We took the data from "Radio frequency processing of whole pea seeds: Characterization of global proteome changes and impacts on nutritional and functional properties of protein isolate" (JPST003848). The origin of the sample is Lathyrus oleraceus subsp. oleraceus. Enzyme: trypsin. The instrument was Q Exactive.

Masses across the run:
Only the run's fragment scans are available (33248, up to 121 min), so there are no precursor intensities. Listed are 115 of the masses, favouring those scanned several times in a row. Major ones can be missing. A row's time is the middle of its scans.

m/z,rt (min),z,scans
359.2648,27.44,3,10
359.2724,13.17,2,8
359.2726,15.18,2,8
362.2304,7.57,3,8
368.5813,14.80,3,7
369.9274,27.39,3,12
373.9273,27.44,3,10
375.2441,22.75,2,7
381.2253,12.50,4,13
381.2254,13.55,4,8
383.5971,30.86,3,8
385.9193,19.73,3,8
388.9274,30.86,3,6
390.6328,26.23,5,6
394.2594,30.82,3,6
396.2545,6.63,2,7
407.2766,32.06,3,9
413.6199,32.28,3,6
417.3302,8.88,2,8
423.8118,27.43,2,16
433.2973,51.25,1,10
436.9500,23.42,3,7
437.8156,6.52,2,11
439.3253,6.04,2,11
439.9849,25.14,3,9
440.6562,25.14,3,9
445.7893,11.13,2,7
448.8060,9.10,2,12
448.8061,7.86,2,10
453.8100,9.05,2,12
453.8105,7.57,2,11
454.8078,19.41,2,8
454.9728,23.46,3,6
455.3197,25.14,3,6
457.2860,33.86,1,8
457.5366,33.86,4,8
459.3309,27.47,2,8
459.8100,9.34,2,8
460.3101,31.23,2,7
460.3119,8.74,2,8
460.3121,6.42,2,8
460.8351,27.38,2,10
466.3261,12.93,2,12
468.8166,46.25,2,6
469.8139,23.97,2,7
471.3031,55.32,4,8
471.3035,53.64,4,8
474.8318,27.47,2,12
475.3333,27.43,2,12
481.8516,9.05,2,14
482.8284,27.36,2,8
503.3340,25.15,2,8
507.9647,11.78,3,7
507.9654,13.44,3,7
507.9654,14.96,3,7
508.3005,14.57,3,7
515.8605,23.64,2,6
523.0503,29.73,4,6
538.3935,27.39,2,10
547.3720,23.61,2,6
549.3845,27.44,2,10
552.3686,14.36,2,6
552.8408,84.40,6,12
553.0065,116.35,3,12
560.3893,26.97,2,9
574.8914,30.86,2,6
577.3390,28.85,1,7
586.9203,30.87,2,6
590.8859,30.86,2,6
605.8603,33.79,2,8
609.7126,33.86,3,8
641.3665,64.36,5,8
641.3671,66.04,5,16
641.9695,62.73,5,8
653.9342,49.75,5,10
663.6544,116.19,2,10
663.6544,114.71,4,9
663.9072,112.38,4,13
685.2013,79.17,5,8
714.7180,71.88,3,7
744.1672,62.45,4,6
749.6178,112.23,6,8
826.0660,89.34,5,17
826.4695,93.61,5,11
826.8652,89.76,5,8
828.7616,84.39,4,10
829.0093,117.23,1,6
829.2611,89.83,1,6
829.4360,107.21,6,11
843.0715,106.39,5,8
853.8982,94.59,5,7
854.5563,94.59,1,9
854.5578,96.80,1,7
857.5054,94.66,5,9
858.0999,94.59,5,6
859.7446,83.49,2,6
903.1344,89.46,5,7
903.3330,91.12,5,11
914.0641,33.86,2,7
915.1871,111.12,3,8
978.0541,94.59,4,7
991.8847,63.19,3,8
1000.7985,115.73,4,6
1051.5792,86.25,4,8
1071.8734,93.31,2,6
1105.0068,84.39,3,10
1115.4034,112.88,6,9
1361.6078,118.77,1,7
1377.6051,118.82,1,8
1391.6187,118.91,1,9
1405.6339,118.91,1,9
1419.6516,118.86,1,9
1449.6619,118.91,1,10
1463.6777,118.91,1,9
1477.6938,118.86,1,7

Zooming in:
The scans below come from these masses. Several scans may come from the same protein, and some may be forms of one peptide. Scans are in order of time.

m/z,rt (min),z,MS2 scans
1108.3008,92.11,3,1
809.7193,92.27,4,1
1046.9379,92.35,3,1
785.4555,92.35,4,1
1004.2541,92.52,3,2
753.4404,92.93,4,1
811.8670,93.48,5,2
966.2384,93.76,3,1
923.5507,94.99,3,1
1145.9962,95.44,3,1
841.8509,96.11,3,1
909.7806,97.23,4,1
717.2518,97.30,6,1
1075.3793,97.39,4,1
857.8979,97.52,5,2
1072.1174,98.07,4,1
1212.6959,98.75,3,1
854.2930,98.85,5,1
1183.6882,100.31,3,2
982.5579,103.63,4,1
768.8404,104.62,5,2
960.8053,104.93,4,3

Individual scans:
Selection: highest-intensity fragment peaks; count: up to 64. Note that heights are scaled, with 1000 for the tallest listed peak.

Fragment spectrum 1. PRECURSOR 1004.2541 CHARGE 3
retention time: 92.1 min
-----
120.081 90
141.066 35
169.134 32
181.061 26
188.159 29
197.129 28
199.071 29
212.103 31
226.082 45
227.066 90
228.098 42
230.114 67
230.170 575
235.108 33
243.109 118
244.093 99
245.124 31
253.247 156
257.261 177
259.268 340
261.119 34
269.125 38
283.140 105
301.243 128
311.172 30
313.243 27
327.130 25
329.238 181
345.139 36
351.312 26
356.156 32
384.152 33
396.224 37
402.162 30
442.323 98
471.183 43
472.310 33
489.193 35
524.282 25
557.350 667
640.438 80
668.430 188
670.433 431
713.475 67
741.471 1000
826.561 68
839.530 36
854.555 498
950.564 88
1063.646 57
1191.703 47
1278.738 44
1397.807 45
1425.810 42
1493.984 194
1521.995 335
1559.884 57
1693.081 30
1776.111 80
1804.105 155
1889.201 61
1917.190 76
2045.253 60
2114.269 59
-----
Top candidate: (tmt)-VLDLAIPVNK(tmt)PGQLQSFLLSGTQN (confidence 90%)
From: Vicilin 47k (vc-2, D3VNE2)
Labelled peaks: Imm-F = 120.081, internal-PV-CO = 169.134, internal-PV = 197.129, internal-TQ-H2O = 212.103, internal-TQ = 230.114, tag ion = 230.170, internal-SF = 235.108, y(2)-H2O = 243.109, y(2)-NH3 = 244.093, y(2) = 261.119, internal-PGQ = 283.140, a(1) = 301.243, internal-PVN = 311.172, b(1) = 329.238, y(3)-NH3 = 345.139, internal-PGQL = 396.224, y(4)-NH3 = 402.162, b(2) = 442.323, internal-NK(tmt) = 472.310, y(5)-NH3 = 489.193, internal-PGQLQ = 524.282, b(3) = 557.350, internal-PVNK(tmt) = 668.430, b(4) = 670.433, a(5) = 713.475, b(5) = 741.471, a(6) = 826.561, b(6) = 854.555, a(13) = 1776.111, b(13) = 1804.105, a(14) = 1889.201, b(14) = 1917.190, b(15) = 2045.253, b(16)-H2O = 2114.269

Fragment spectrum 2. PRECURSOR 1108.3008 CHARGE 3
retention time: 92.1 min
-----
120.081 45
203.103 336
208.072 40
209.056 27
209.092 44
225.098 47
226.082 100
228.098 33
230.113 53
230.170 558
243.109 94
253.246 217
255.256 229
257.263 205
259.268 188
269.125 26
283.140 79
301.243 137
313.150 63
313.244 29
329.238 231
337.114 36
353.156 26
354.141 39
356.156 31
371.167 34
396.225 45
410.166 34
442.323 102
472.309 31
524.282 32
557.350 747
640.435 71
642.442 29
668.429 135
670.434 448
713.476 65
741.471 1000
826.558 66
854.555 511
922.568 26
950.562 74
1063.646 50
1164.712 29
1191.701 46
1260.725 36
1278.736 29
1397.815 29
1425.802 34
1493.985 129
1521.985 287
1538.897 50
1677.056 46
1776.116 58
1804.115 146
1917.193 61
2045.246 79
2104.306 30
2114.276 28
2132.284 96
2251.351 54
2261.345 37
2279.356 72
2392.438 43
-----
Relative to scan 1, the neutral mass is about 312.14 Da heavier. Recurring here: that scan's b(2), b(3), b(4), b(5), b(6), b(13), b(14) and b(15).
Top candidate: (tmt)-VLDLAIPVNK(tmt)PGQLQSFLLSGTQNQPS (confidence 99%)
From: Vicilin 47k (vc-2, D3VNE2)
Labelled peaks: Imm-F = 120.081, y(2) = 203.103, internal-TQ = 230.113, tag ion = 230.170, internal-QN = 243.109, internal-PGQ = 283.140, a(1) = 301.243, y(3)-H2O = 313.150, b(1) = 329.238, internal-QNQ = 371.167, internal-PGQL = 396.225, b(2) = 442.323, internal-NK(tmt) = 472.309, internal-PGQLQ = 524.282, b(3) = 557.350, a(4) = 642.442, internal-PVNK(tmt) = 668.429, b(4) = 670.434, a(5) = 713.476, b(5) = 741.471, a(6) = 826.558, b(6) = 854.555, b(9) = 1164.712, a(10) = 1493.985, b(10) = 1521.985, a(13) = 1776.116, b(13) = 1804.115, b(14) = 1917.193, b(15) = 2045.246, b(16)-H2O = 2114.276, b(16) = 2132.284, a(17) = 2251.351, b(17)-H2O = 2261.345, b(17) = 2279.356, b(18) = 2392.438

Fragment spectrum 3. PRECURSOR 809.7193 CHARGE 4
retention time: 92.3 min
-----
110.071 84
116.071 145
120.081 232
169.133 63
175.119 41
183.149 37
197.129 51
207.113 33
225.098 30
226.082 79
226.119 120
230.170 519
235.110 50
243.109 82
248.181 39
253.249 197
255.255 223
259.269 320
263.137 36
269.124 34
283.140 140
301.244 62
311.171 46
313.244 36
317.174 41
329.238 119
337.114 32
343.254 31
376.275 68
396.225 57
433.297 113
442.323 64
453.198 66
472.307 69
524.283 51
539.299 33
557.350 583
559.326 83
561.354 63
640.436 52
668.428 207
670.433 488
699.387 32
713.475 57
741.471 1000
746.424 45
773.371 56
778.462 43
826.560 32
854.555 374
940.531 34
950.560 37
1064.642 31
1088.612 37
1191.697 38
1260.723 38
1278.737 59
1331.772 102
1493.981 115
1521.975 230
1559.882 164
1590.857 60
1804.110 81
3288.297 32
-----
Compared with scan 2, this peptide measures about 87.03 Da lighter. Recurring here: scan 2's b(1), b(2), b(3), b(4), b(5), b(6), b(10) and b(13). Moved by the same mass: that scan's y(2) to 116.071 (y(1) here).
Top candidate: (tmt)-VLDLAIPVNK(tmt)PGQLQSFLLSGTQNQP (confidence 90%)
From: Vicilin 47k (vc-2, D3VNE2)
Labelled peaks: y(1) = 116.071, Imm-F = 120.081, internal-PV-CO = 169.133, internal-PV = 197.129, internal-SF-CO = 207.113, y(2)-H2O = 226.119, tag ion = 230.170, internal-SF = 235.110, internal-QN = 243.109, internal-PGQ = 283.140, a(1) = 301.244, internal-PVN = 311.171, b(1) = 329.238, internal-PGQL = 396.225, b(2) = 442.323, internal-NK(tmt) = 472.307, internal-PGQLQ = 524.283, b(3) = 557.350, internal-PVNK(tmt) = 668.428, b(4) = 670.433, y(24)^4 = 699.387, a(5) = 713.475, b(5) = 741.471, a(6) = 826.560, b(6) = 854.555, a(10) = 1493.981, b(10) = 1521.975, b(13) = 1804.110

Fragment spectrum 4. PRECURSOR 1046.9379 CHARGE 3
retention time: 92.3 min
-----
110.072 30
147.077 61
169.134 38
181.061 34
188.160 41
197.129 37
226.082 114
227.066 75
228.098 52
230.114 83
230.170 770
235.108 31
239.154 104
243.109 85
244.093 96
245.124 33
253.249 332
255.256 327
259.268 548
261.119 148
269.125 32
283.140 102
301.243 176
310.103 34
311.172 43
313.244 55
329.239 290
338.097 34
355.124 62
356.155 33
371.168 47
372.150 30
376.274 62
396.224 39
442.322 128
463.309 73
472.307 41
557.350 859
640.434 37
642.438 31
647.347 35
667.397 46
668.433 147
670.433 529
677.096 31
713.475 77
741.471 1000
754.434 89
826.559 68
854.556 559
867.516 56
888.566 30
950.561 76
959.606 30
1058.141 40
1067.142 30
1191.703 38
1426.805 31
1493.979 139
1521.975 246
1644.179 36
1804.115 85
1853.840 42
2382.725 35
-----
Relative to scan 3, this peptide measures about 97.06 Da lighter. Shared peaks include scan 3's b(1), b(2), b(3), b(4), b(5), b(6), b(10) and b(13).
Top candidate: (tmt)-VLDLAIPVNK(tmt)PGQLQSFLLSGTQNQ (confidence 90%)
From: Vicilin 47k (vc-2, D3VNE2)
Labelled peaks: y(1) = 147.077, internal-PV-CO = 169.134, internal-PV = 197.129, internal-TQ = 230.114, tag ion = 230.170, internal-SF = 235.108, y(2)-H2O = 243.109, y(2)-NH3 = 244.093, y(2) = 261.119, internal-PGQ = 283.140, a(1) = 301.243, internal-PVN = 311.172, b(1) = 329.239, y(3)-H2O = 371.168, y(3)-NH3 = 372.150, internal-PGQL = 396.224, b(2) = 442.322, internal-NK(tmt) = 472.307, b(3) = 557.350, a(4) = 642.438, internal-PVNK(tmt) = 668.433, b(4) = 670.433, a(5) = 713.475, b(5) = 741.471, a(6) = 826.559, b(6) = 854.556, b(16)-NH3^2 = 1058.141, a(10) = 1493.979, b(10) = 1521.975, b(13) = 1804.115

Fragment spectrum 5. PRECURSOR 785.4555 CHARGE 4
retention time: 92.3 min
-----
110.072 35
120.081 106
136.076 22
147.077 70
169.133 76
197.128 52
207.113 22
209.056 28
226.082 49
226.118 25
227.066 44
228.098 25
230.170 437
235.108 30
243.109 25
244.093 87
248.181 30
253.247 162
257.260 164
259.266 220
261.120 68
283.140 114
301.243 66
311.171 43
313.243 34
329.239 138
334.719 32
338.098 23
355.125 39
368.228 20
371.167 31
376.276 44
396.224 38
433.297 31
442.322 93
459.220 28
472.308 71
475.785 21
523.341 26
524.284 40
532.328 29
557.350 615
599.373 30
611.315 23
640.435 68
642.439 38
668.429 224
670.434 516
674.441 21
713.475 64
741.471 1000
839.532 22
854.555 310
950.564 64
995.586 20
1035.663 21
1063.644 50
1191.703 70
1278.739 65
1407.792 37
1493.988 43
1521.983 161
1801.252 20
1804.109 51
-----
The same neutral mass as scan 4, at another charge and at about the same time. The peaks in common include that scan's b(3), b(4), b(5), b(6), b(10), b(13), y(1) and y(2).
Top candidate: (tmt)-VLDLAIPVNK(tmt)PGQLQSFLLSGTQNQ (confidence 90%)
From: Vicilin 47k (vc-2, D3VNE2)
Labelled peaks: Imm-F = 120.081, y(1) = 147.077, internal-PV-CO = 169.133, internal-PV = 197.128, internal-SF-CO = 207.113, tag ion = 230.170, internal-SF = 235.108, y(2)-H2O = 243.109, y(2)-NH3 = 244.093, y(2) = 261.120, internal-PGQ = 283.140, a(1) = 301.243, internal-PVN = 311.171, b(1) = 329.239, y(3)-H2O = 371.167, internal-PGQL = 396.224, b(2) = 442.322, internal-NK(tmt) = 472.308, internal-PGQLQ = 524.284, b(3) = 557.350, internal-PGQLQS = 611.315, a(4) = 642.439, internal-PVNK(tmt) = 668.429, b(4) = 670.434, a(5) = 713.475, b(5) = 741.471, b(6) = 854.555, a(10) = 1493.988, b(10) = 1521.983, b(13) = 1804.109

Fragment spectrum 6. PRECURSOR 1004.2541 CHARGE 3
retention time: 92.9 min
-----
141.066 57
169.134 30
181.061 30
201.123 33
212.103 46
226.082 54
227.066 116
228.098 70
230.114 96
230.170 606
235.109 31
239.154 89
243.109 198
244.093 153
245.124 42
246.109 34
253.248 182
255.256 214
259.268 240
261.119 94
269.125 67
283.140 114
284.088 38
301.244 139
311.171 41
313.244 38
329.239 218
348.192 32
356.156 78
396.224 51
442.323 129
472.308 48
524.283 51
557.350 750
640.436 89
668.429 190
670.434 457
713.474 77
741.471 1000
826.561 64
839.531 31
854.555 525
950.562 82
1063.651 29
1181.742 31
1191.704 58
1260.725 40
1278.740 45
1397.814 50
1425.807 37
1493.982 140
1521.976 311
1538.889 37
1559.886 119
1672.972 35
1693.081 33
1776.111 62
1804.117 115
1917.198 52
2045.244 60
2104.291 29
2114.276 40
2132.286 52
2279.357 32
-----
Same precursor as scan 1. Shared peaks include scan 1's b(3), b(4), b(5), b(6), b(13), b(14), b(15) and y(2).
Top candidate: (tmt)-VLDLAIPVNK(tmt)PGQLQSFLLSGTQN (confidence 99%)
From: Vicilin 47k (vc-2, D3VNE2)
Labelled peaks: internal-LS = 201.123, internal-TQ-H2O = 212.103, internal-SGT-H2O = 228.098, internal-TQ = 230.114, tag ion = 230.170, internal-SF = 235.109, y(2)-H2O = 243.109, y(2)-NH3 = 244.093, internal-SGT = 246.109, y(2) = 261.119, internal-PGQ = 283.140, a(1) = 301.244, internal-PVN = 311.171, b(1) = 329.239, internal-SFL = 348.192, internal-PGQL = 396.224, b(2) = 442.323, internal-NK(tmt) = 472.308, internal-PGQLQ = 524.283, b(3) = 557.350, internal-PVNK(tmt) = 668.429, b(4) = 670.434, a(5) = 713.474, b(5) = 741.471, a(6) = 826.561, b(6) = 854.555, a(10) = 1493.982, b(10) = 1521.976, a(13) = 1776.111, b(13) = 1804.117, b(14) = 1917.198, b(15) = 2045.244, a(16) = 2104.291, b(16)-H2O = 2114.276, b(16) = 2132.286, b(17) = 2279.357

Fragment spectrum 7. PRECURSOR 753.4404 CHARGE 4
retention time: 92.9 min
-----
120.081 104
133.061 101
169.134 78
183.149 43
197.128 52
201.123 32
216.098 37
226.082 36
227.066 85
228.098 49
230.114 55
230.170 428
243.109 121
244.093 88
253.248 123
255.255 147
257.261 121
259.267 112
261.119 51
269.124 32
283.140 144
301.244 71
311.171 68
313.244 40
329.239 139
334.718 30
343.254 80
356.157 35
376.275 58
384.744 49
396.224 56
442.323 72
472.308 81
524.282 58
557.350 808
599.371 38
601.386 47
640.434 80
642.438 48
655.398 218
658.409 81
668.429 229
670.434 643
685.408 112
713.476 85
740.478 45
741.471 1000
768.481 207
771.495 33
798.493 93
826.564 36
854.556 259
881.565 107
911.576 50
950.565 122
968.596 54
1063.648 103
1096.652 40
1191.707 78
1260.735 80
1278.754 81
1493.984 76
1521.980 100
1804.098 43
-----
The same neutral mass as scan 1, at another charge. Recurring here: scan 1's b(1), b(2), b(3), b(4), b(5), b(6), b(13) and y(2).
Top candidate: (tmt)-VLDLAIPVNK(tmt)PGQLQSFLLSGTQN (confidence 90%)
From: Vicilin 47k (vc-2, D3VNE2)
Labelled peaks: Imm-F = 120.081, y(1) = 133.061, internal-PV-CO = 169.134, internal-PV = 197.128, internal-LS = 201.123, internal-QS = 216.098, internal-TQ = 230.114, tag ion = 230.170, y(2)-H2O = 243.109, y(2)-NH3 = 244.093, y(2) = 261.119, internal-PGQ = 283.140, a(1) = 301.244, internal-PVN = 311.171, b(1) = 329.239, internal-PGQL = 396.224, b(2) = 442.323, internal-NK(tmt) = 472.308, internal-PGQLQ = 524.282, b(3) = 557.350, a(4) = 642.438, internal-PVNK(tmt) = 668.429, b(4) = 670.434, a(5) = 713.476, b(5) = 741.471, a(6) = 826.564, b(6) = 854.556, a(10) = 1493.984, b(10) = 1521.980, b(13) = 1804.098

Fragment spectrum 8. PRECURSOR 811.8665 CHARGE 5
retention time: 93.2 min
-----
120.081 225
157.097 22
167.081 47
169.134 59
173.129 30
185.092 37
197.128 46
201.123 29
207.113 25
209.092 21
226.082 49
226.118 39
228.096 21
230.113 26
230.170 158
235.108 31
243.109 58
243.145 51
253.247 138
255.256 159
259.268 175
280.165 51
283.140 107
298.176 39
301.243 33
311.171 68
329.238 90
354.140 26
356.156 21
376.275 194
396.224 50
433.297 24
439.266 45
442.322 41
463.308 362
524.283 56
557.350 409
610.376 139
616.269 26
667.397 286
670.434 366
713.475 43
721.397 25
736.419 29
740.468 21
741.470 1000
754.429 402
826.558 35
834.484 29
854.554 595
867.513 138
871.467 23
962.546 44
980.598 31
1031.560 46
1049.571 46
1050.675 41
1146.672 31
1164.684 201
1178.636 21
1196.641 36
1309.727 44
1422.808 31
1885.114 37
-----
Top candidate: VLDLAIPVNK(tmt)PGQLQSFLLSGTQNQPSLLSGFSK(tmt) (confidence 60%)
From: Vicilin 47k (vc-2, D3VNE2), if the peptide is right
Labelled peaks: Imm-F = 120.081, tag ion = 230.170, internal-PSL-H2O = 280.165, internal-PGQ = 283.140, internal-PSL = 298.176, internal-PVN = 311.171, y(1) = 376.275, internal-PGQL = 396.224, y(2) = 463.308, internal-PGQLQ = 524.283, y(3) = 610.376, y(4) = 667.397, y(5)-H2O = 736.419, y(5) = 754.429, y(6) = 867.513, y(7) = 980.598, y(9)-H2O = 1146.672, y(9) = 1164.684, b(16)-H2O = 1885.114

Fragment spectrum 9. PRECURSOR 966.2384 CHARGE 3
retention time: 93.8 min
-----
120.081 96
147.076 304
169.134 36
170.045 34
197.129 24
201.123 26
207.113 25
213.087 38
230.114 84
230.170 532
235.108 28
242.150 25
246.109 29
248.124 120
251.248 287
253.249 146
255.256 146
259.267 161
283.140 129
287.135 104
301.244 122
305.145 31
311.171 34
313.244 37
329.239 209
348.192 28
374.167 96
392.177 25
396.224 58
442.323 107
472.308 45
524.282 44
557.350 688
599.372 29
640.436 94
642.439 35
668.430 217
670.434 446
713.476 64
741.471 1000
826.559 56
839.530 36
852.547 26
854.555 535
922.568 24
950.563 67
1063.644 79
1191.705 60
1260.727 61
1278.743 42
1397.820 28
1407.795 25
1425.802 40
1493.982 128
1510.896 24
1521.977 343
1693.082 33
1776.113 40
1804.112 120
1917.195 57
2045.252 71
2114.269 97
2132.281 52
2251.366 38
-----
Relative to scan 7, this peptide measures about 114.04 Da lighter. Shared peaks include that scan's b(1), b(2), b(3), b(4), b(5), b(6), b(10) and b(13). Moved by the same mass: that scan's y(2) to 147.076 (y(1) here).
Top candidate: (tmt)-VLDLAIPVNK(tmt)PGQLQSFLLSGTQ (confidence 99%)
From: Vicilin 47k (vc-2, D3VNE2)
Labelled peaks: Imm-F = 120.081, y(1) = 147.076, internal-PV-CO = 169.134, internal-PV = 197.129, internal-LS = 201.123, internal-SF-CO = 207.113, y(2)-H2O = 230.114, tag ion = 230.170, internal-SF = 235.108, internal-QL = 242.150, internal-SGT = 246.109, y(2) = 248.124, internal-PGQ = 283.140, y(3)-H2O = 287.135, a(1) = 301.244, y(3) = 305.145, internal-PVN = 311.171, b(1) = 329.239, internal-SFL = 348.192, y(4)-H2O = 374.167, y(4) = 392.177, internal-PGQL = 396.224, b(2) = 442.323, internal-NK(tmt) = 472.308, internal-PGQLQ = 524.282, b(3) = 557.350, a(4) = 642.439, internal-PVNK(tmt) = 668.430, b(4) = 670.434, a(5) = 713.476, b(5) = 741.471, a(6) = 826.559, b(6) = 854.555, a(10) = 1493.982, b(10) = 1521.977, a(13) = 1776.113, b(13) = 1804.112, b(14) = 1917.195, b(15) = 2045.252, b(16)-H2O = 2114.269, b(16) = 2132.281

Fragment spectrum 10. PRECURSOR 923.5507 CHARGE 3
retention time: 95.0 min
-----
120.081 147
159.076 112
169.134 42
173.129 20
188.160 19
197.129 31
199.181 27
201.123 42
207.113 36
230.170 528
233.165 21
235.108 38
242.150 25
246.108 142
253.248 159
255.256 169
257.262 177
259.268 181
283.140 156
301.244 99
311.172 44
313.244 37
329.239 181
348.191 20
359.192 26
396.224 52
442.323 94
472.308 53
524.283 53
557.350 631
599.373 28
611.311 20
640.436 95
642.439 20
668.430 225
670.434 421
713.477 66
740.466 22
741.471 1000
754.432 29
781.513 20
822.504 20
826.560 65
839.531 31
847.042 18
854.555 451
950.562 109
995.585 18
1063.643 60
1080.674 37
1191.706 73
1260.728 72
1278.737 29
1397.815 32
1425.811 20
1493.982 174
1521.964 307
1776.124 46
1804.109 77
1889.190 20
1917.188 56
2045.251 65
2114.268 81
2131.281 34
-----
Compared with scan 9, the neutral mass is about 128.06 Da lighter. Shared peaks include scan 9's b(3), b(4), b(5), b(6), b(10), b(13), b(14) and b(15).
Top candidate: (tmt)-VLDLAIPVNK(tmt)PGQLQSFLLSGT (confidence 90%)
From: Vicilin 47k (vc-2, D3VNE2)
Labelled peaks: Imm-F = 120.081, y(2)-H2O = 159.076, internal-PV-CO = 169.134, internal-LS-CO = 173.129, internal-PV = 197.129, internal-LS = 201.123, internal-SF-CO = 207.113, tag ion = 230.170, internal-SF = 235.108, internal-QL = 242.150, y(3)-H2O = 246.108, internal-PGQ = 283.140, a(1) = 301.244, internal-PVN = 311.172, b(1) = 329.239, internal-SFL = 348.191, y(4)-H2O = 359.192, internal-PGQL = 396.224, b(2) = 442.323, internal-NK(tmt) = 472.308, internal-PGQLQ = 524.283, b(3) = 557.350, internal-PGQLQS = 611.311, a(4) = 642.439, internal-PVNK(tmt) = 668.430, b(4) = 670.434, a(5) = 713.477, b(5) = 741.471, internal-PVNK(tmt)PG = 822.504, a(6) = 826.560, b(6) = 854.555, a(10) = 1493.982, b(10) = 1521.964, a(13) = 1776.124, b(13) = 1804.109, a(14) = 1889.190, b(14) = 1917.188, b(15) = 2045.251, b(16)-H2O = 2114.268

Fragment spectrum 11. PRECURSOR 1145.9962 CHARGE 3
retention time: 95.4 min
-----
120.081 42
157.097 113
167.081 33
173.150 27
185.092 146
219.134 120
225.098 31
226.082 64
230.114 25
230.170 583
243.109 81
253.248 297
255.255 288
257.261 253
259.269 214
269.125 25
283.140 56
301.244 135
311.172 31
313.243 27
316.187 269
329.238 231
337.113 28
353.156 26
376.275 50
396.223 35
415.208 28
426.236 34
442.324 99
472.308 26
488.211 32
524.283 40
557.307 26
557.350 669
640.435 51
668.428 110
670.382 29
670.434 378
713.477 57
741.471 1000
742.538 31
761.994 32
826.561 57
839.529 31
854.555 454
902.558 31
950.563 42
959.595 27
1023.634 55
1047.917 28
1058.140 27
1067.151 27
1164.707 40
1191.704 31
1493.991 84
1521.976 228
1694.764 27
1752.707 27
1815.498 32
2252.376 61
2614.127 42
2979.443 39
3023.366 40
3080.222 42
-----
Relative to scan 2, this peptide measures about 113.09 Da heavier. The peaks in common include scan 2's b(1), b(2), b(3), b(4), b(5), b(6) and b(10). Moved by the same mass: scan 2's y(2) to 316.187 (y(3) here).
Top candidate: (tmt)-VLDLAIPVNK(tmt)PGQLQSFLLSGTQNQPSL (confidence 90%)
From: Vicilin 47k (vc-2, D3VNE2)
Labelled peaks: Imm-F = 120.081, internal-PS-CO = 157.097, internal-PS-H2O = 167.081, internal-PS = 185.092, y(2) = 219.134, internal-TQ = 230.114, tag ion = 230.170, internal-QN = 243.109, internal-PGQ = 283.140, a(1) = 301.244, internal-PVN = 311.172, y(3) = 316.187, b(1) = 329.238, internal-PGQL = 396.223, y(4)-H2O = 426.236, b(2) = 442.324, internal-NK(tmt) = 472.308, internal-PGQLQ = 524.283, b(3) = 557.350, internal-PVNK(tmt) = 668.428, b(4) = 670.434, a(5) = 713.477, b(5) = 741.471, a(6) = 826.561, b(6) = 854.555, b(13)^2 = 902.558, b(16)-NH3^2 = 1058.140, a(10) = 1493.991, b(10) = 1521.976

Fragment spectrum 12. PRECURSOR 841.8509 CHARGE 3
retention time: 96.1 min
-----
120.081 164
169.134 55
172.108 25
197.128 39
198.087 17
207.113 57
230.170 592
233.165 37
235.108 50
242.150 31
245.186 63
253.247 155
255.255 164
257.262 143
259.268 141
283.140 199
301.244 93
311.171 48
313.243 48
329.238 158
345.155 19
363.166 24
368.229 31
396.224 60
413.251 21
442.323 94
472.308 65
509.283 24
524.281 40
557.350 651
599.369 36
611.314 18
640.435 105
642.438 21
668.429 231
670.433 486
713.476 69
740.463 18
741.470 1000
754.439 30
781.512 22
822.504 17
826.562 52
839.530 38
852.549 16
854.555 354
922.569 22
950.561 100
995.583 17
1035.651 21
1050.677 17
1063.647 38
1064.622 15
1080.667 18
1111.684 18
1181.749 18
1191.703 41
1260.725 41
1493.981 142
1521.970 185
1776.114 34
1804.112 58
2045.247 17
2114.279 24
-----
Relative to scan 10, the neutral mass is about 245.10 Da lighter. The peaks in common include that scan's b(2), b(3), b(4), b(5), b(6), b(10), b(13) and b(15).
Top candidate: (tmt)-VLDLAIPVNK(tmt)PGQLQSFLL (confidence 99%)
From: Vicilin 47k (vc-2, D3VNE2)
Labelled peaks: Imm-F = 120.081, internal-PV-CO = 169.134, internal-PV = 197.128, internal-SF-CO = 207.113, tag ion = 230.170, internal-SF = 235.108, internal-QL = 242.150, y(2) = 245.186, internal-PGQ = 283.140, a(1) = 301.244, internal-PVN = 311.171, b(1) = 329.238, internal-QSF-H2O = 345.155, internal-QSF = 363.166, internal-PGQL = 396.224, b(2) = 442.323, internal-NK(tmt) = 472.308, internal-PGQLQ = 524.281, b(3) = 557.350, internal-PGQLQS = 611.314, a(4) = 642.438, internal-PVNK(tmt) = 668.429, b(4) = 670.433, a(5) = 713.476, b(5) = 741.470, internal-PVNK(tmt)PG = 822.504, a(6) = 826.562, b(6) = 854.555, b(8) = 1050.677, a(10) = 1493.981, b(10) = 1521.970, a(13) = 1776.114, b(13) = 1804.112, b(15) = 2045.247, b(16)-H2O = 2114.279

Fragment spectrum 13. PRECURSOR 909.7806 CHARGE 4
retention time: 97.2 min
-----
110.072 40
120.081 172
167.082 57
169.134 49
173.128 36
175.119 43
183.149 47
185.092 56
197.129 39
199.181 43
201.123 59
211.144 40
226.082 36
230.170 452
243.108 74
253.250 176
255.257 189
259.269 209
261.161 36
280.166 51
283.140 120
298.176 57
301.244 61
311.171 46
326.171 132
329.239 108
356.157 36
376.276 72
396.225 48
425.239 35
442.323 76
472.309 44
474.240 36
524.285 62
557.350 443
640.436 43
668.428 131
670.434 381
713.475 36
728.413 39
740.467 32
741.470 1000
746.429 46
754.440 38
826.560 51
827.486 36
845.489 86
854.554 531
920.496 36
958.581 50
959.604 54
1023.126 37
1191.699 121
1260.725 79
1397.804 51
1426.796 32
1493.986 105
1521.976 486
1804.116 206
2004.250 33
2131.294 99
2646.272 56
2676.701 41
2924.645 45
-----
Against scan 11, the neutral mass is about 200.13 Da heavier. Shared peaks include scan 11's b(1), b(2), b(3), b(4), b(5), b(6) and b(10).
Top candidate: (tmt)-VLDLAIPVNK(tmt)PGQLQSFLLSGTQNQPSLLS (confidence 90%)
From: Vicilin 47k (vc-2, D3VNE2)
Labelled peaks: Imm-F = 120.081, internal-PS-H2O = 167.082, internal-PV-CO = 169.134, internal-IP-CO = 183.149, internal-PS = 185.092, internal-PV = 197.129, y(2)-H2O = 201.123, internal-IP = 211.144, tag ion = 230.170, internal-QN = 243.108, internal-FL = 261.161, internal-PSL-H2O = 280.166, internal-PGQ = 283.140, internal-PSL = 298.176, a(1) = 301.244, internal-PVN = 311.171, b(1) = 329.239, internal-PGQL = 396.225, b(2) = 442.323, internal-NK(tmt) = 472.309, internal-PGQLQ = 524.285, b(3) = 557.350, internal-PVNK(tmt) = 668.428, b(4) = 670.434, a(5) = 713.475, b(5) = 741.470, a(6) = 826.560, b(6) = 854.554, b(15)^2 = 1023.126, a(10) = 1493.986, b(10) = 1521.976, b(13) = 1804.116

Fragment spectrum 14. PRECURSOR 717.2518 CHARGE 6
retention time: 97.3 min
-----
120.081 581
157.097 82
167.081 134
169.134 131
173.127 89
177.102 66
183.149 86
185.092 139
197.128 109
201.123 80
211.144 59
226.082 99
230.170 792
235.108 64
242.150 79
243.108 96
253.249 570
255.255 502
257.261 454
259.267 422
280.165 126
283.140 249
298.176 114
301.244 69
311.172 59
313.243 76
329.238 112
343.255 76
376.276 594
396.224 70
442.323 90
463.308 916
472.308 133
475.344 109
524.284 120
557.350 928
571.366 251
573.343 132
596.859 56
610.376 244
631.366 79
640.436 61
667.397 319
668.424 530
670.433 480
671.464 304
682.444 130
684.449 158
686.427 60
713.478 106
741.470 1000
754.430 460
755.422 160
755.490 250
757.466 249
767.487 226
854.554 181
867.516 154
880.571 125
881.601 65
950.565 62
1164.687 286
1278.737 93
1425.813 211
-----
Top candidate: no confident match

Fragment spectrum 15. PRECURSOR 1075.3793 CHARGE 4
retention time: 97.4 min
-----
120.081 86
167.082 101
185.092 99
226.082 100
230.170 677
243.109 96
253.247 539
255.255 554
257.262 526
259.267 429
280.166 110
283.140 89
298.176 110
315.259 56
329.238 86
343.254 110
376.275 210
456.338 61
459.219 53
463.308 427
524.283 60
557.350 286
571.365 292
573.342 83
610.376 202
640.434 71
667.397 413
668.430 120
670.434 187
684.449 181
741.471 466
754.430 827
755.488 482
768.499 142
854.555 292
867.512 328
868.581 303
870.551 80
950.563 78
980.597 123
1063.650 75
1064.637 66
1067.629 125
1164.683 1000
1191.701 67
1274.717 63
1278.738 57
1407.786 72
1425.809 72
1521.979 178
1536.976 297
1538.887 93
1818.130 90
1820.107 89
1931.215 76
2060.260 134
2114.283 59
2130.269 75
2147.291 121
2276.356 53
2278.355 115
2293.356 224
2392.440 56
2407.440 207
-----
Top candidate: not identified

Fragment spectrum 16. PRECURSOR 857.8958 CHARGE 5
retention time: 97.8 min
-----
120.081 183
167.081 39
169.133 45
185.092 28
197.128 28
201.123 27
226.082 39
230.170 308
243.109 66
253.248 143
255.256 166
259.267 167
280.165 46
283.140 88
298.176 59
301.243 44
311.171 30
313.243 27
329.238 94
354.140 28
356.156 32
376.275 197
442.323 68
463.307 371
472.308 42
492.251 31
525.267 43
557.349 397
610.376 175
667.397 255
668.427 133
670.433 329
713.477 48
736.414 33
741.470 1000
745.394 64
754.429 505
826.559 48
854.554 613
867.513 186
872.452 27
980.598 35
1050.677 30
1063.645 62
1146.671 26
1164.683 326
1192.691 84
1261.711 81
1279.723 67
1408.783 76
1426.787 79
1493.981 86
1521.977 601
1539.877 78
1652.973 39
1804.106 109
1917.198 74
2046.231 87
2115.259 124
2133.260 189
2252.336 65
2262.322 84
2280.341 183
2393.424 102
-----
Compared with scan 13, this peptide measures about 649.35 Da heavier. Shared peaks include that scan's b(1), b(2), b(3), b(4), b(5), b(6), b(10) and b(13).
Top candidate: (tmt)-VLDLAIPVNK(tmt)PGQLQ(deam)SFLLSGTQNQPSLLSGFSK(tmt) (confidence 95%)
From: Vicilin 47k (vc-2, D3VNE2)
Labelled peaks: Imm-F = 120.081, internal-PS-H2O = 167.081, internal-PV-CO = 169.133, internal-PS = 185.092, internal-PV = 197.128, internal-LS = 201.123, tag ion = 230.170, internal-QN = 243.109, internal-PSL-H2O = 280.165, internal-PGQ = 283.140, internal-PSL = 298.176, a(1) = 301.243, internal-PVN = 311.171, b(1) = 329.238, y(1) = 376.275, b(2) = 442.323, y(2) = 463.307, internal-NK(tmt) = 472.308, internal-PGQLQ(deam) = 525.267, b(3) = 557.349, y(3) = 610.376, y(4) = 667.397, internal-PVNK(tmt) = 668.427, b(4) = 670.433, a(5) = 713.477, y(5)-H2O = 736.414, b(5) = 741.470, y(5) = 754.429, a(6) = 826.559, b(6) = 854.554, y(6) = 867.513, y(7) = 980.598, b(8) = 1050.677, y(9)-H2O = 1146.671, y(9) = 1164.683, a(10) = 1493.981, b(10) = 1521.977, b(13) = 1804.106, b(14) = 1917.198, b(15) = 2046.231, b(16)-H2O = 2115.259, b(16) = 2133.260, a(17) = 2252.336, b(17)-H2O = 2262.322, b(17) = 2280.341, b(18) = 2393.424

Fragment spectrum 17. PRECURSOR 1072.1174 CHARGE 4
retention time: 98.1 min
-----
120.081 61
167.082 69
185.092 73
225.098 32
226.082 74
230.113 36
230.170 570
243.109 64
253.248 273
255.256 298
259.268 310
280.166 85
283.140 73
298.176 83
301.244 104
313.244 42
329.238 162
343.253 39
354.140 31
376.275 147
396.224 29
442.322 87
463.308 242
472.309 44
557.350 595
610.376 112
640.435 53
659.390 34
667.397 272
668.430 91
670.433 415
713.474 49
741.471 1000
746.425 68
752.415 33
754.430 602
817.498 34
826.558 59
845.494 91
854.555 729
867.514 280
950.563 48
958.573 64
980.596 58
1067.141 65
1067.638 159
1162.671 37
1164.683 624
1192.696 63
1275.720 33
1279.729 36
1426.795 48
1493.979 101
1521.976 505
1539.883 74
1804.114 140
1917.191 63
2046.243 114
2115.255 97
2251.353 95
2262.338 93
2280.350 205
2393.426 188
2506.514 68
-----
Same neutral mass as scan 16, at another charge and at about the same time. The peaks in common include that scan's y(1), y(2), y(3), y(4), y(5), y(6), y(7) and y(9).
Top candidate: (tmt)-VLDLAIPVNK(tmt)PGQLQ(deam)SFLLSGTQNQPSLLSGFSK(tmt) (confidence 95%)
From: Vicilin 47k (vc-2, D3VNE2)
Labelled peaks: Imm-F = 120.081, internal-PS-H2O = 167.082, internal-PS = 185.092, internal-TQ = 230.113, tag ion = 230.170, internal-QN = 243.109, internal-PSL-H2O = 280.166, internal-PGQ = 283.140, internal-PSL = 298.176, a(1) = 301.244, b(1) = 329.238, y(1) = 376.275, internal-PGQL = 396.224, b(2) = 442.322, y(2) = 463.308, internal-NK(tmt) = 472.309, b(3) = 557.350, y(3) = 610.376, y(4) = 667.397, internal-PVNK(tmt) = 668.430, b(4) = 670.433, a(5) = 713.474, b(5) = 741.471, y(5) = 754.430, a(6) = 826.558, b(6) = 854.555, y(6) = 867.514, y(7) = 980.596, b(16)^2 = 1067.141, y(8) = 1067.638, y(9) = 1164.683, y(10)-NH3 = 1275.720, a(10) = 1493.979, b(10) = 1521.976, b(13) = 1804.114, b(14) = 1917.191, b(15) = 2046.243, b(16)-H2O = 2115.255, b(17)-H2O = 2262.338, b(17) = 2280.350, b(18) = 2393.426, b(19) = 2506.514

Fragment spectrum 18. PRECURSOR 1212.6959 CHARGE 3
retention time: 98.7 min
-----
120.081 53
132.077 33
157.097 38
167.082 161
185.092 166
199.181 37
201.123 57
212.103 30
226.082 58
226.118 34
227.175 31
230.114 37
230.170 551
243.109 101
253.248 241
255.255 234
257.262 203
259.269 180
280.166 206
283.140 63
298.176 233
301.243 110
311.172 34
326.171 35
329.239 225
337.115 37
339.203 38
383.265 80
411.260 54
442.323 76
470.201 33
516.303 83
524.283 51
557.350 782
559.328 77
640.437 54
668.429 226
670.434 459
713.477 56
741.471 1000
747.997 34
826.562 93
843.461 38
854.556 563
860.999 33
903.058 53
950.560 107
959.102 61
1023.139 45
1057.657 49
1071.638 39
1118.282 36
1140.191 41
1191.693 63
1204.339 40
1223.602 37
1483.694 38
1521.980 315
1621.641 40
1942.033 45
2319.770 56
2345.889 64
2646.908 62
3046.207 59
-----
The same neutral mass as scan 13, at another charge, but 2 min later. Shared peaks include that scan's b(1), b(2), b(3), b(4), b(5), b(6), b(10) and b(15)^2.
Top candidate: (tmt)-VLDLAIPVNK(tmt)PGQLQSFLLSGTQNQPSLLS (confidence 90%)
From: Vicilin 47k (vc-2, D3VNE2)
Labelled peaks: Imm-F = 120.081, internal-PS-CO = 157.097, internal-PS-H2O = 167.082, internal-PS = 185.092, internal-LL-CO = 199.181, y(2)-H2O = 201.123, internal-TQ-H2O = 212.103, internal-QP = 226.118, internal-LL = 227.175, internal-TQ = 230.114, tag ion = 230.170, internal-QN = 243.109, internal-PSL-H2O = 280.166, internal-PGQ = 283.140, internal-PSL = 298.176, a(1) = 301.243, internal-PVN = 311.172, b(1) = 329.239, internal-PSLL = 411.260, b(2) = 442.323, y(5) = 516.303, internal-PGQLQ = 524.283, b(3) = 557.350, internal-PVNK(tmt) = 668.429, b(4) = 670.434, a(5) = 713.477, b(5) = 741.471, a(6) = 826.562, b(6) = 854.556, b(14)^2 = 959.102, b(15)^2 = 1023.139, b(17)^2 = 1140.191, b(10) = 1521.980

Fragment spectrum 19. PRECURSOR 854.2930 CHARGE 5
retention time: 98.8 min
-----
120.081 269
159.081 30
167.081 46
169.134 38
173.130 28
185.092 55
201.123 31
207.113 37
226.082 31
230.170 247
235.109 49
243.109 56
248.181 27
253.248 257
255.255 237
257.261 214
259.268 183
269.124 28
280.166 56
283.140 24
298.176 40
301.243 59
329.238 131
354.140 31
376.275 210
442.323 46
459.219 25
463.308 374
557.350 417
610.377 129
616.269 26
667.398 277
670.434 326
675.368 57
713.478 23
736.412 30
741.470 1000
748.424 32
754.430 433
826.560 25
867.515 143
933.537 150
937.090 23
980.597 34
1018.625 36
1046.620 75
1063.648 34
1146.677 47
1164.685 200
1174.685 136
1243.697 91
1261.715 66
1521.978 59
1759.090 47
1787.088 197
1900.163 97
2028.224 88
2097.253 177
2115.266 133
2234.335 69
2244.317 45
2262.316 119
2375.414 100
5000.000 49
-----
Relative to scan 17, the neutral mass is about 18.01 Da lighter. The peaks in common include scan 17's y(1), y(2), y(3), y(4), y(5), y(6), y(7) and y(9). Moved by the same mass: scan 17's b(15) to 2028.224, b(17) to 2262.316, b(18) to 2375.414.
Top candidate: (tmt)-VLDLAIPVNK(tmt)PGQ(-nh3)LQSFLLSGTQNQPSLLSGFSK(tmt) (confidence 65%)
From: Vicilin 47k (vc-2, D3VNE2), if the peptide is right
Labelled peaks: Imm-F = 120.081, internal-PS-H2O = 167.081, internal-LS-CO = 173.130, internal-PS = 185.092, internal-LS = 201.123, internal-SF-CO = 207.113, tag ion = 230.170, internal-SF = 235.109, internal-QN = 243.109, internal-PSL-H2O = 280.166, internal-PSL = 298.176, a(1) = 301.243, b(1) = 329.238, y(1) = 376.275, b(2) = 442.323, y(2) = 463.308, b(3) = 557.350, y(3) = 610.377, y(4) = 667.398, b(4) = 670.434, a(5) = 713.478, b(5) = 741.470, y(5) = 754.430, y(6) = 867.515, y(7) = 980.597, y(9)-H2O = 1146.677, y(9) = 1164.685, b(10) = 1521.978, a(13) = 1759.090, b(13) = 1787.088, b(14) = 1900.163, b(15) = 2028.224, b(16)-H2O = 2097.253, b(16) = 2115.266, a(17) = 2234.335, b(17)-H2O = 2244.317, b(17) = 2262.316, b(18) = 2375.414

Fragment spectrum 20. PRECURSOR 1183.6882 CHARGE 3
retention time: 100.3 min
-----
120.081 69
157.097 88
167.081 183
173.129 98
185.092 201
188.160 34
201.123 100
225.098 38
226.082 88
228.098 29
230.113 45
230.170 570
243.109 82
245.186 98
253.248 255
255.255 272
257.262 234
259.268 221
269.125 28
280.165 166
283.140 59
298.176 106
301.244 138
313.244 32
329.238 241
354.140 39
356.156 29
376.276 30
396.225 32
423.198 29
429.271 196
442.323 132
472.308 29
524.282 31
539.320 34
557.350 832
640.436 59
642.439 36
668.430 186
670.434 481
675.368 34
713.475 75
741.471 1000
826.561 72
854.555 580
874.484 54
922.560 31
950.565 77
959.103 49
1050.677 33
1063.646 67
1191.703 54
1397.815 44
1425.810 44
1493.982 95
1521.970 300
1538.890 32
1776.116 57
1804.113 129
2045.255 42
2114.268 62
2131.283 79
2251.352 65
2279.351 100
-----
Compared with scan 18, the neutral mass is about 87.02 Da lighter. Shared peaks include that scan's b(1), b(2), b(3), b(4), b(5), b(6), b(10) and b(14)^2. Shifted by that mass: that scan's y(5) to 429.271 (y(4) here).
Top candidate: (tmt)-VLDLAIPVNK(tmt)PGQLQSFLLSGTQNQPSLL (confidence 99%)
From: Vicilin 47k (vc-2, D3VNE2)
Labelled peaks: Imm-F = 120.081, internal-PS-CO = 157.097, internal-PS-H2O = 167.081, internal-LS-CO = 173.129, internal-PS = 185.092, internal-LS = 201.123, internal-TQ = 230.113, tag ion = 230.170, internal-QN = 243.109, y(2) = 245.186, internal-PSL-H2O = 280.165, internal-PGQ = 283.140, internal-PSL = 298.176, a(1) = 301.244, b(1) = 329.238, internal-PGQL = 396.225, y(4) = 429.271, b(2) = 442.323, internal-NK(tmt) = 472.308, internal-PGQLQ = 524.282, y(5)-H2O = 539.320, b(3) = 557.350, a(4) = 642.439, internal-PVNK(tmt) = 668.430, b(4) = 670.434, a(5) = 713.475, b(5) = 741.471, a(6) = 826.561, b(6) = 854.555, b(14)^2 = 959.103, b(8) = 1050.677, a(10) = 1493.982, b(10) = 1521.970, a(13) = 1776.116, b(13) = 1804.113, b(15) = 2045.255, b(16)-H2O = 2114.268, a(17) = 2251.352, b(17) = 2279.351

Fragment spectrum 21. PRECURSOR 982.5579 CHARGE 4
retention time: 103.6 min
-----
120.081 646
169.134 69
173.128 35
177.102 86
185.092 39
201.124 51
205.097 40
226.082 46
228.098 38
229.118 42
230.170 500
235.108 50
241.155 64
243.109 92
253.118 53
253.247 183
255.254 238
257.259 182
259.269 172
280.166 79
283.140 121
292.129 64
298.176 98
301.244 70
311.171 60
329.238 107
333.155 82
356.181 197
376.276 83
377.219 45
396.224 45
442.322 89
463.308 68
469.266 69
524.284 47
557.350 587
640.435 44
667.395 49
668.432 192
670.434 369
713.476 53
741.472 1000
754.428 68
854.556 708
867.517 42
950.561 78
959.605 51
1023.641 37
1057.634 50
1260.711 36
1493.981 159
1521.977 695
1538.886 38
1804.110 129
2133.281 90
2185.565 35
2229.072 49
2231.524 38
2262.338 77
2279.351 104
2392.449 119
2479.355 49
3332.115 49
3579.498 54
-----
Compared with scan 13, this peptide measures about 291.11 Da heavier. The peaks in common include scan 13's b(1), b(2), b(3), b(4), b(5), b(6), b(10) and b(13).
Top candidate: (tmt)-VLDLAIPVNK(tmt)PGQLQSFLLSGTQNQPSLLSGFS (confidence 90%)
From: Vicilin 47k (vc-2, D3VNE2)
Labelled peaks: Imm-F = 120.081, internal-LS-CO = 173.128, internal-GF-CO = 177.102, internal-PS = 185.092, internal-LS = 201.124, internal-GF = 205.097, internal-LD = 229.118, tag ion = 230.170, y(2)-H2O = 235.108, internal-QN = 243.109, y(2) = 253.118, internal-PSL-H2O = 280.166, internal-PGQ = 283.140, y(3)-H2O = 292.129, internal-PSL = 298.176, a(1) = 301.244, internal-PVN = 311.171, b(1) = 329.238, internal-PGQL = 396.224, b(2) = 442.322, internal-PGQLQ = 524.284, b(3) = 557.350, internal-PVNK(tmt) = 668.432, b(4) = 670.434, a(5) = 713.476, b(5) = 741.472, b(6) = 854.556, b(16)-H2O^2 = 1057.634, a(10) = 1493.981, b(10) = 1521.977, b(13) = 1804.110, b(17)-NH3 = 2262.338, b(17) = 2279.351, b(18) = 2392.449

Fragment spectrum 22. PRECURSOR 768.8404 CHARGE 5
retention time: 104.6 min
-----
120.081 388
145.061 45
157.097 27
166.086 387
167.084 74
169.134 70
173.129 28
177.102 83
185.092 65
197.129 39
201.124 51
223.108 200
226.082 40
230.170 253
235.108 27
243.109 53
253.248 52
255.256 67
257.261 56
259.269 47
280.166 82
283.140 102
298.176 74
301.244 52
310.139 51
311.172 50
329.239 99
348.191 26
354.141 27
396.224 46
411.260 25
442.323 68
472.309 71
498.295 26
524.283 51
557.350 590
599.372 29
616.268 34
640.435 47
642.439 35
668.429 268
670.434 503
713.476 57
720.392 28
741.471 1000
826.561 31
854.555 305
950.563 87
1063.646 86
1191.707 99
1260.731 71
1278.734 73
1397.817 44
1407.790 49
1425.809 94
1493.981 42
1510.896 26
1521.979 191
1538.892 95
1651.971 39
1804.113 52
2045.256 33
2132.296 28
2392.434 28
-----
Compared with scan 21, this peptide measures about 87.04 Da lighter. Recurring here: scan 21's b(2), b(3), b(4), b(5), b(6), b(10), b(13) and b(18). Shifted by that mass: that scan's y(2) to 166.086 (y(1) here).
Top candidate: (tmt)-VLDLAIPVNK(tmt)PGQLQSFLLSGTQNQPSLLSGF (confidence 90%)
From: Vicilin 47k (vc-2, D3VNE2)
Labelled peaks: Imm-F = 120.081, internal-SG = 145.061, internal-PS-CO = 157.097, y(1) = 166.086, internal-PV-CO = 169.134, internal-LS-CO = 173.129, internal-PS = 185.092, internal-PV = 197.129, internal-LS = 201.124, y(2) = 223.108, tag ion = 230.170, internal-SF = 235.108, internal-QN = 243.109, internal-PSL-H2O = 280.166, internal-PGQ = 283.140, internal-PSL = 298.176, a(1) = 301.244, y(3) = 310.139, internal-PVN = 311.172, b(1) = 329.239, internal-SFL = 348.191, internal-PGQL = 396.224, internal-PSLL = 411.260, b(2) = 442.323, internal-NK(tmt) = 472.309, internal-PSLLS = 498.295, internal-PGQLQ = 524.283, b(3) = 557.350, a(4) = 642.439, internal-PVNK(tmt) = 668.429, b(4) = 670.434, a(5) = 713.476, y(7) = 720.392, b(5) = 741.471, a(6) = 826.561, b(6) = 854.555, a(10) = 1493.981, b(10) = 1521.979, b(13) = 1804.113, b(15) = 2045.256, b(16) = 2132.296, b(18) = 2392.434

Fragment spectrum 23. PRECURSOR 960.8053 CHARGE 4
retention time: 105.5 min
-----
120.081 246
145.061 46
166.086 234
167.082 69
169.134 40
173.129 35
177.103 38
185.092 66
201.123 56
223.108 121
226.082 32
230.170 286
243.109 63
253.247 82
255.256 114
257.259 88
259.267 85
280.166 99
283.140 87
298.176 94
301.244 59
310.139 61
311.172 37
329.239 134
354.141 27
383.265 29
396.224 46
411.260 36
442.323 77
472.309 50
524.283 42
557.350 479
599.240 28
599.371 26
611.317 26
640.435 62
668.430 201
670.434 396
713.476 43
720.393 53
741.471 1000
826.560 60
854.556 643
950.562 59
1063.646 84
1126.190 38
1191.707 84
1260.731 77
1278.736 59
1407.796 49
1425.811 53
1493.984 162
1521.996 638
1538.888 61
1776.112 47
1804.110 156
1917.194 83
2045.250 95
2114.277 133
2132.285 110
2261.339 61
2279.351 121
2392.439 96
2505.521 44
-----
The same neutral mass as scan 22, in a different charge state. Shared peaks include scan 22's b(13), b(15), b(16), b(18), y(1), y(2), y(3) and y(7).
Top candidate: (tmt)-VLDLAIPVNK(tmt)PGQLQSFLLSGTQNQPSLLSGF (confidence 99%)
From: Vicilin 47k (vc-2, D3VNE2)
Labelled peaks: Imm-F = 120.081, internal-SG = 145.061, y(1) = 166.086, internal-PS-H2O = 167.082, internal-LS-CO = 173.129, internal-PS = 185.092, internal-LS = 201.123, y(2) = 223.108, tag ion = 230.170, internal-QN = 243.109, internal-PSL-H2O = 280.166, internal-PGQ = 283.140, internal-PSL = 298.176, a(1) = 301.244, y(3) = 310.139, internal-PVN = 311.172, b(1) = 329.239, internal-PGQL = 396.224, internal-PSLL = 411.260, b(2) = 442.323, internal-NK(tmt) = 472.309, internal-PGQLQ = 524.283, b(3) = 557.350, internal-PGQLQS = 611.317, internal-PVNK(tmt) = 668.430, b(4) = 670.434, a(5) = 713.476, y(7) = 720.393, b(5) = 741.471, a(6) = 826.560, b(6) = 854.556, a(13) = 1776.112, b(13) = 1804.110, b(14) = 1917.194, b(15) = 2045.250, b(16)-H2O = 2114.277, b(16) = 2132.285, b(17)-H2O = 2261.339, b(17) = 2279.351, b(18) = 2392.439, b(19) = 2505.521

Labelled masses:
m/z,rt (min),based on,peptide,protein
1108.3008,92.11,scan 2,(tmt)-VLDLAIPVNK(tmt)PGQLQSFLLSGTQNQPS,vc-2
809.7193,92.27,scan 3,(tmt)-VLDLAIPVNK(tmt)PGQLQSFLLSGTQNQP,vc-2
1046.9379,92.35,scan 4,(tmt)-VLDLAIPVNK(tmt)PGQLQSFLLSGTQNQ,vc-2
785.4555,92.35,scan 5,(tmt)-VLDLAIPVNK(tmt)PGQLQSFLLSGTQNQ,vc-2
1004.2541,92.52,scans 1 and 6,(tmt)-VLDLAIPVNK(tmt)PGQLQSFLLSGTQN,vc-2
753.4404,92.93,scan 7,(tmt)-VLDLAIPVNK(tmt)PGQLQSFLLSGTQN,vc-2
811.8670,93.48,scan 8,VLDLAIPVNK(tmt)PGQLQSFLLSGTQNQPSLLSGFSK(tmt) (uncertain),"vc-2, if the peptide is right"
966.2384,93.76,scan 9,(tmt)-VLDLAIPVNK(tmt)PGQLQSFLLSGTQ,vc-2
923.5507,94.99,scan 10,(tmt)-VLDLAIPVNK(tmt)PGQLQSFLLSGT,vc-2
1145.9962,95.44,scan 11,(tmt)-VLDLAIPVNK(tmt)PGQLQSFLLSGTQNQPSL,vc-2
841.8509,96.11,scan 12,(tmt)-VLDLAIPVNK(tmt)PGQLQSFLL,vc-2
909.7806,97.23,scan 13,(tmt)-VLDLAIPVNK(tmt)PGQLQSFLLSGTQNQPSLLS,vc-2
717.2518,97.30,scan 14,unknown,-
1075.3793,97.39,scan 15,unknown,-
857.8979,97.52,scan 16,(tmt)-VLDLAIPVNK(tmt)PGQLQ(deam)SFLLSGTQNQPSLLSGFSK(tmt),vc-2
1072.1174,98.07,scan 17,(tmt)-VLDLAIPVNK(tmt)PGQLQ(deam)SFLLSGTQNQPSLLSGFSK(tmt),vc-2
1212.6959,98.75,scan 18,(tmt)-VLDLAIPVNK(tmt)PGQLQSFLLSGTQNQPSLLS,vc-2
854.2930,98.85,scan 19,(tmt)-VLDLAIPVNK(tmt)PGQ(-nh3)LQSFLLSGTQNQPSLLSGFSK(tmt) (uncertain),"vc-2, if the peptide is right"
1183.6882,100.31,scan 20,(tmt)-VLDLAIPVNK(tmt)PGQLQSFLLSGTQNQPSLL,vc-2
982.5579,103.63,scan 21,(tmt)-VLDLAIPVNK(tmt)PGQLQSFLLSGTQNQPSLLSGFS,vc-2
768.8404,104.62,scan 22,(tmt)-VLDLAIPVNK(tmt)PGQLQSFLLSGTQNQPSLLSGF,vc-2
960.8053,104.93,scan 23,(tmt)-VLDLAIPVNK(tmt)PGQLQSFLLSGTQNQPSLLSGF,vc-2

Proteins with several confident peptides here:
- Scans 1, 2, 3, 4, 5, 6, 7, 9, 10, 11, 12, 13, 16, 17, 18, 20, 21, 22 and 23: 13 peptides of Vicilin 47k (vc-2, D3VNE2). These scans cover residues 142-175 of its 438 residues. Scans 8 and 19 may belong here too.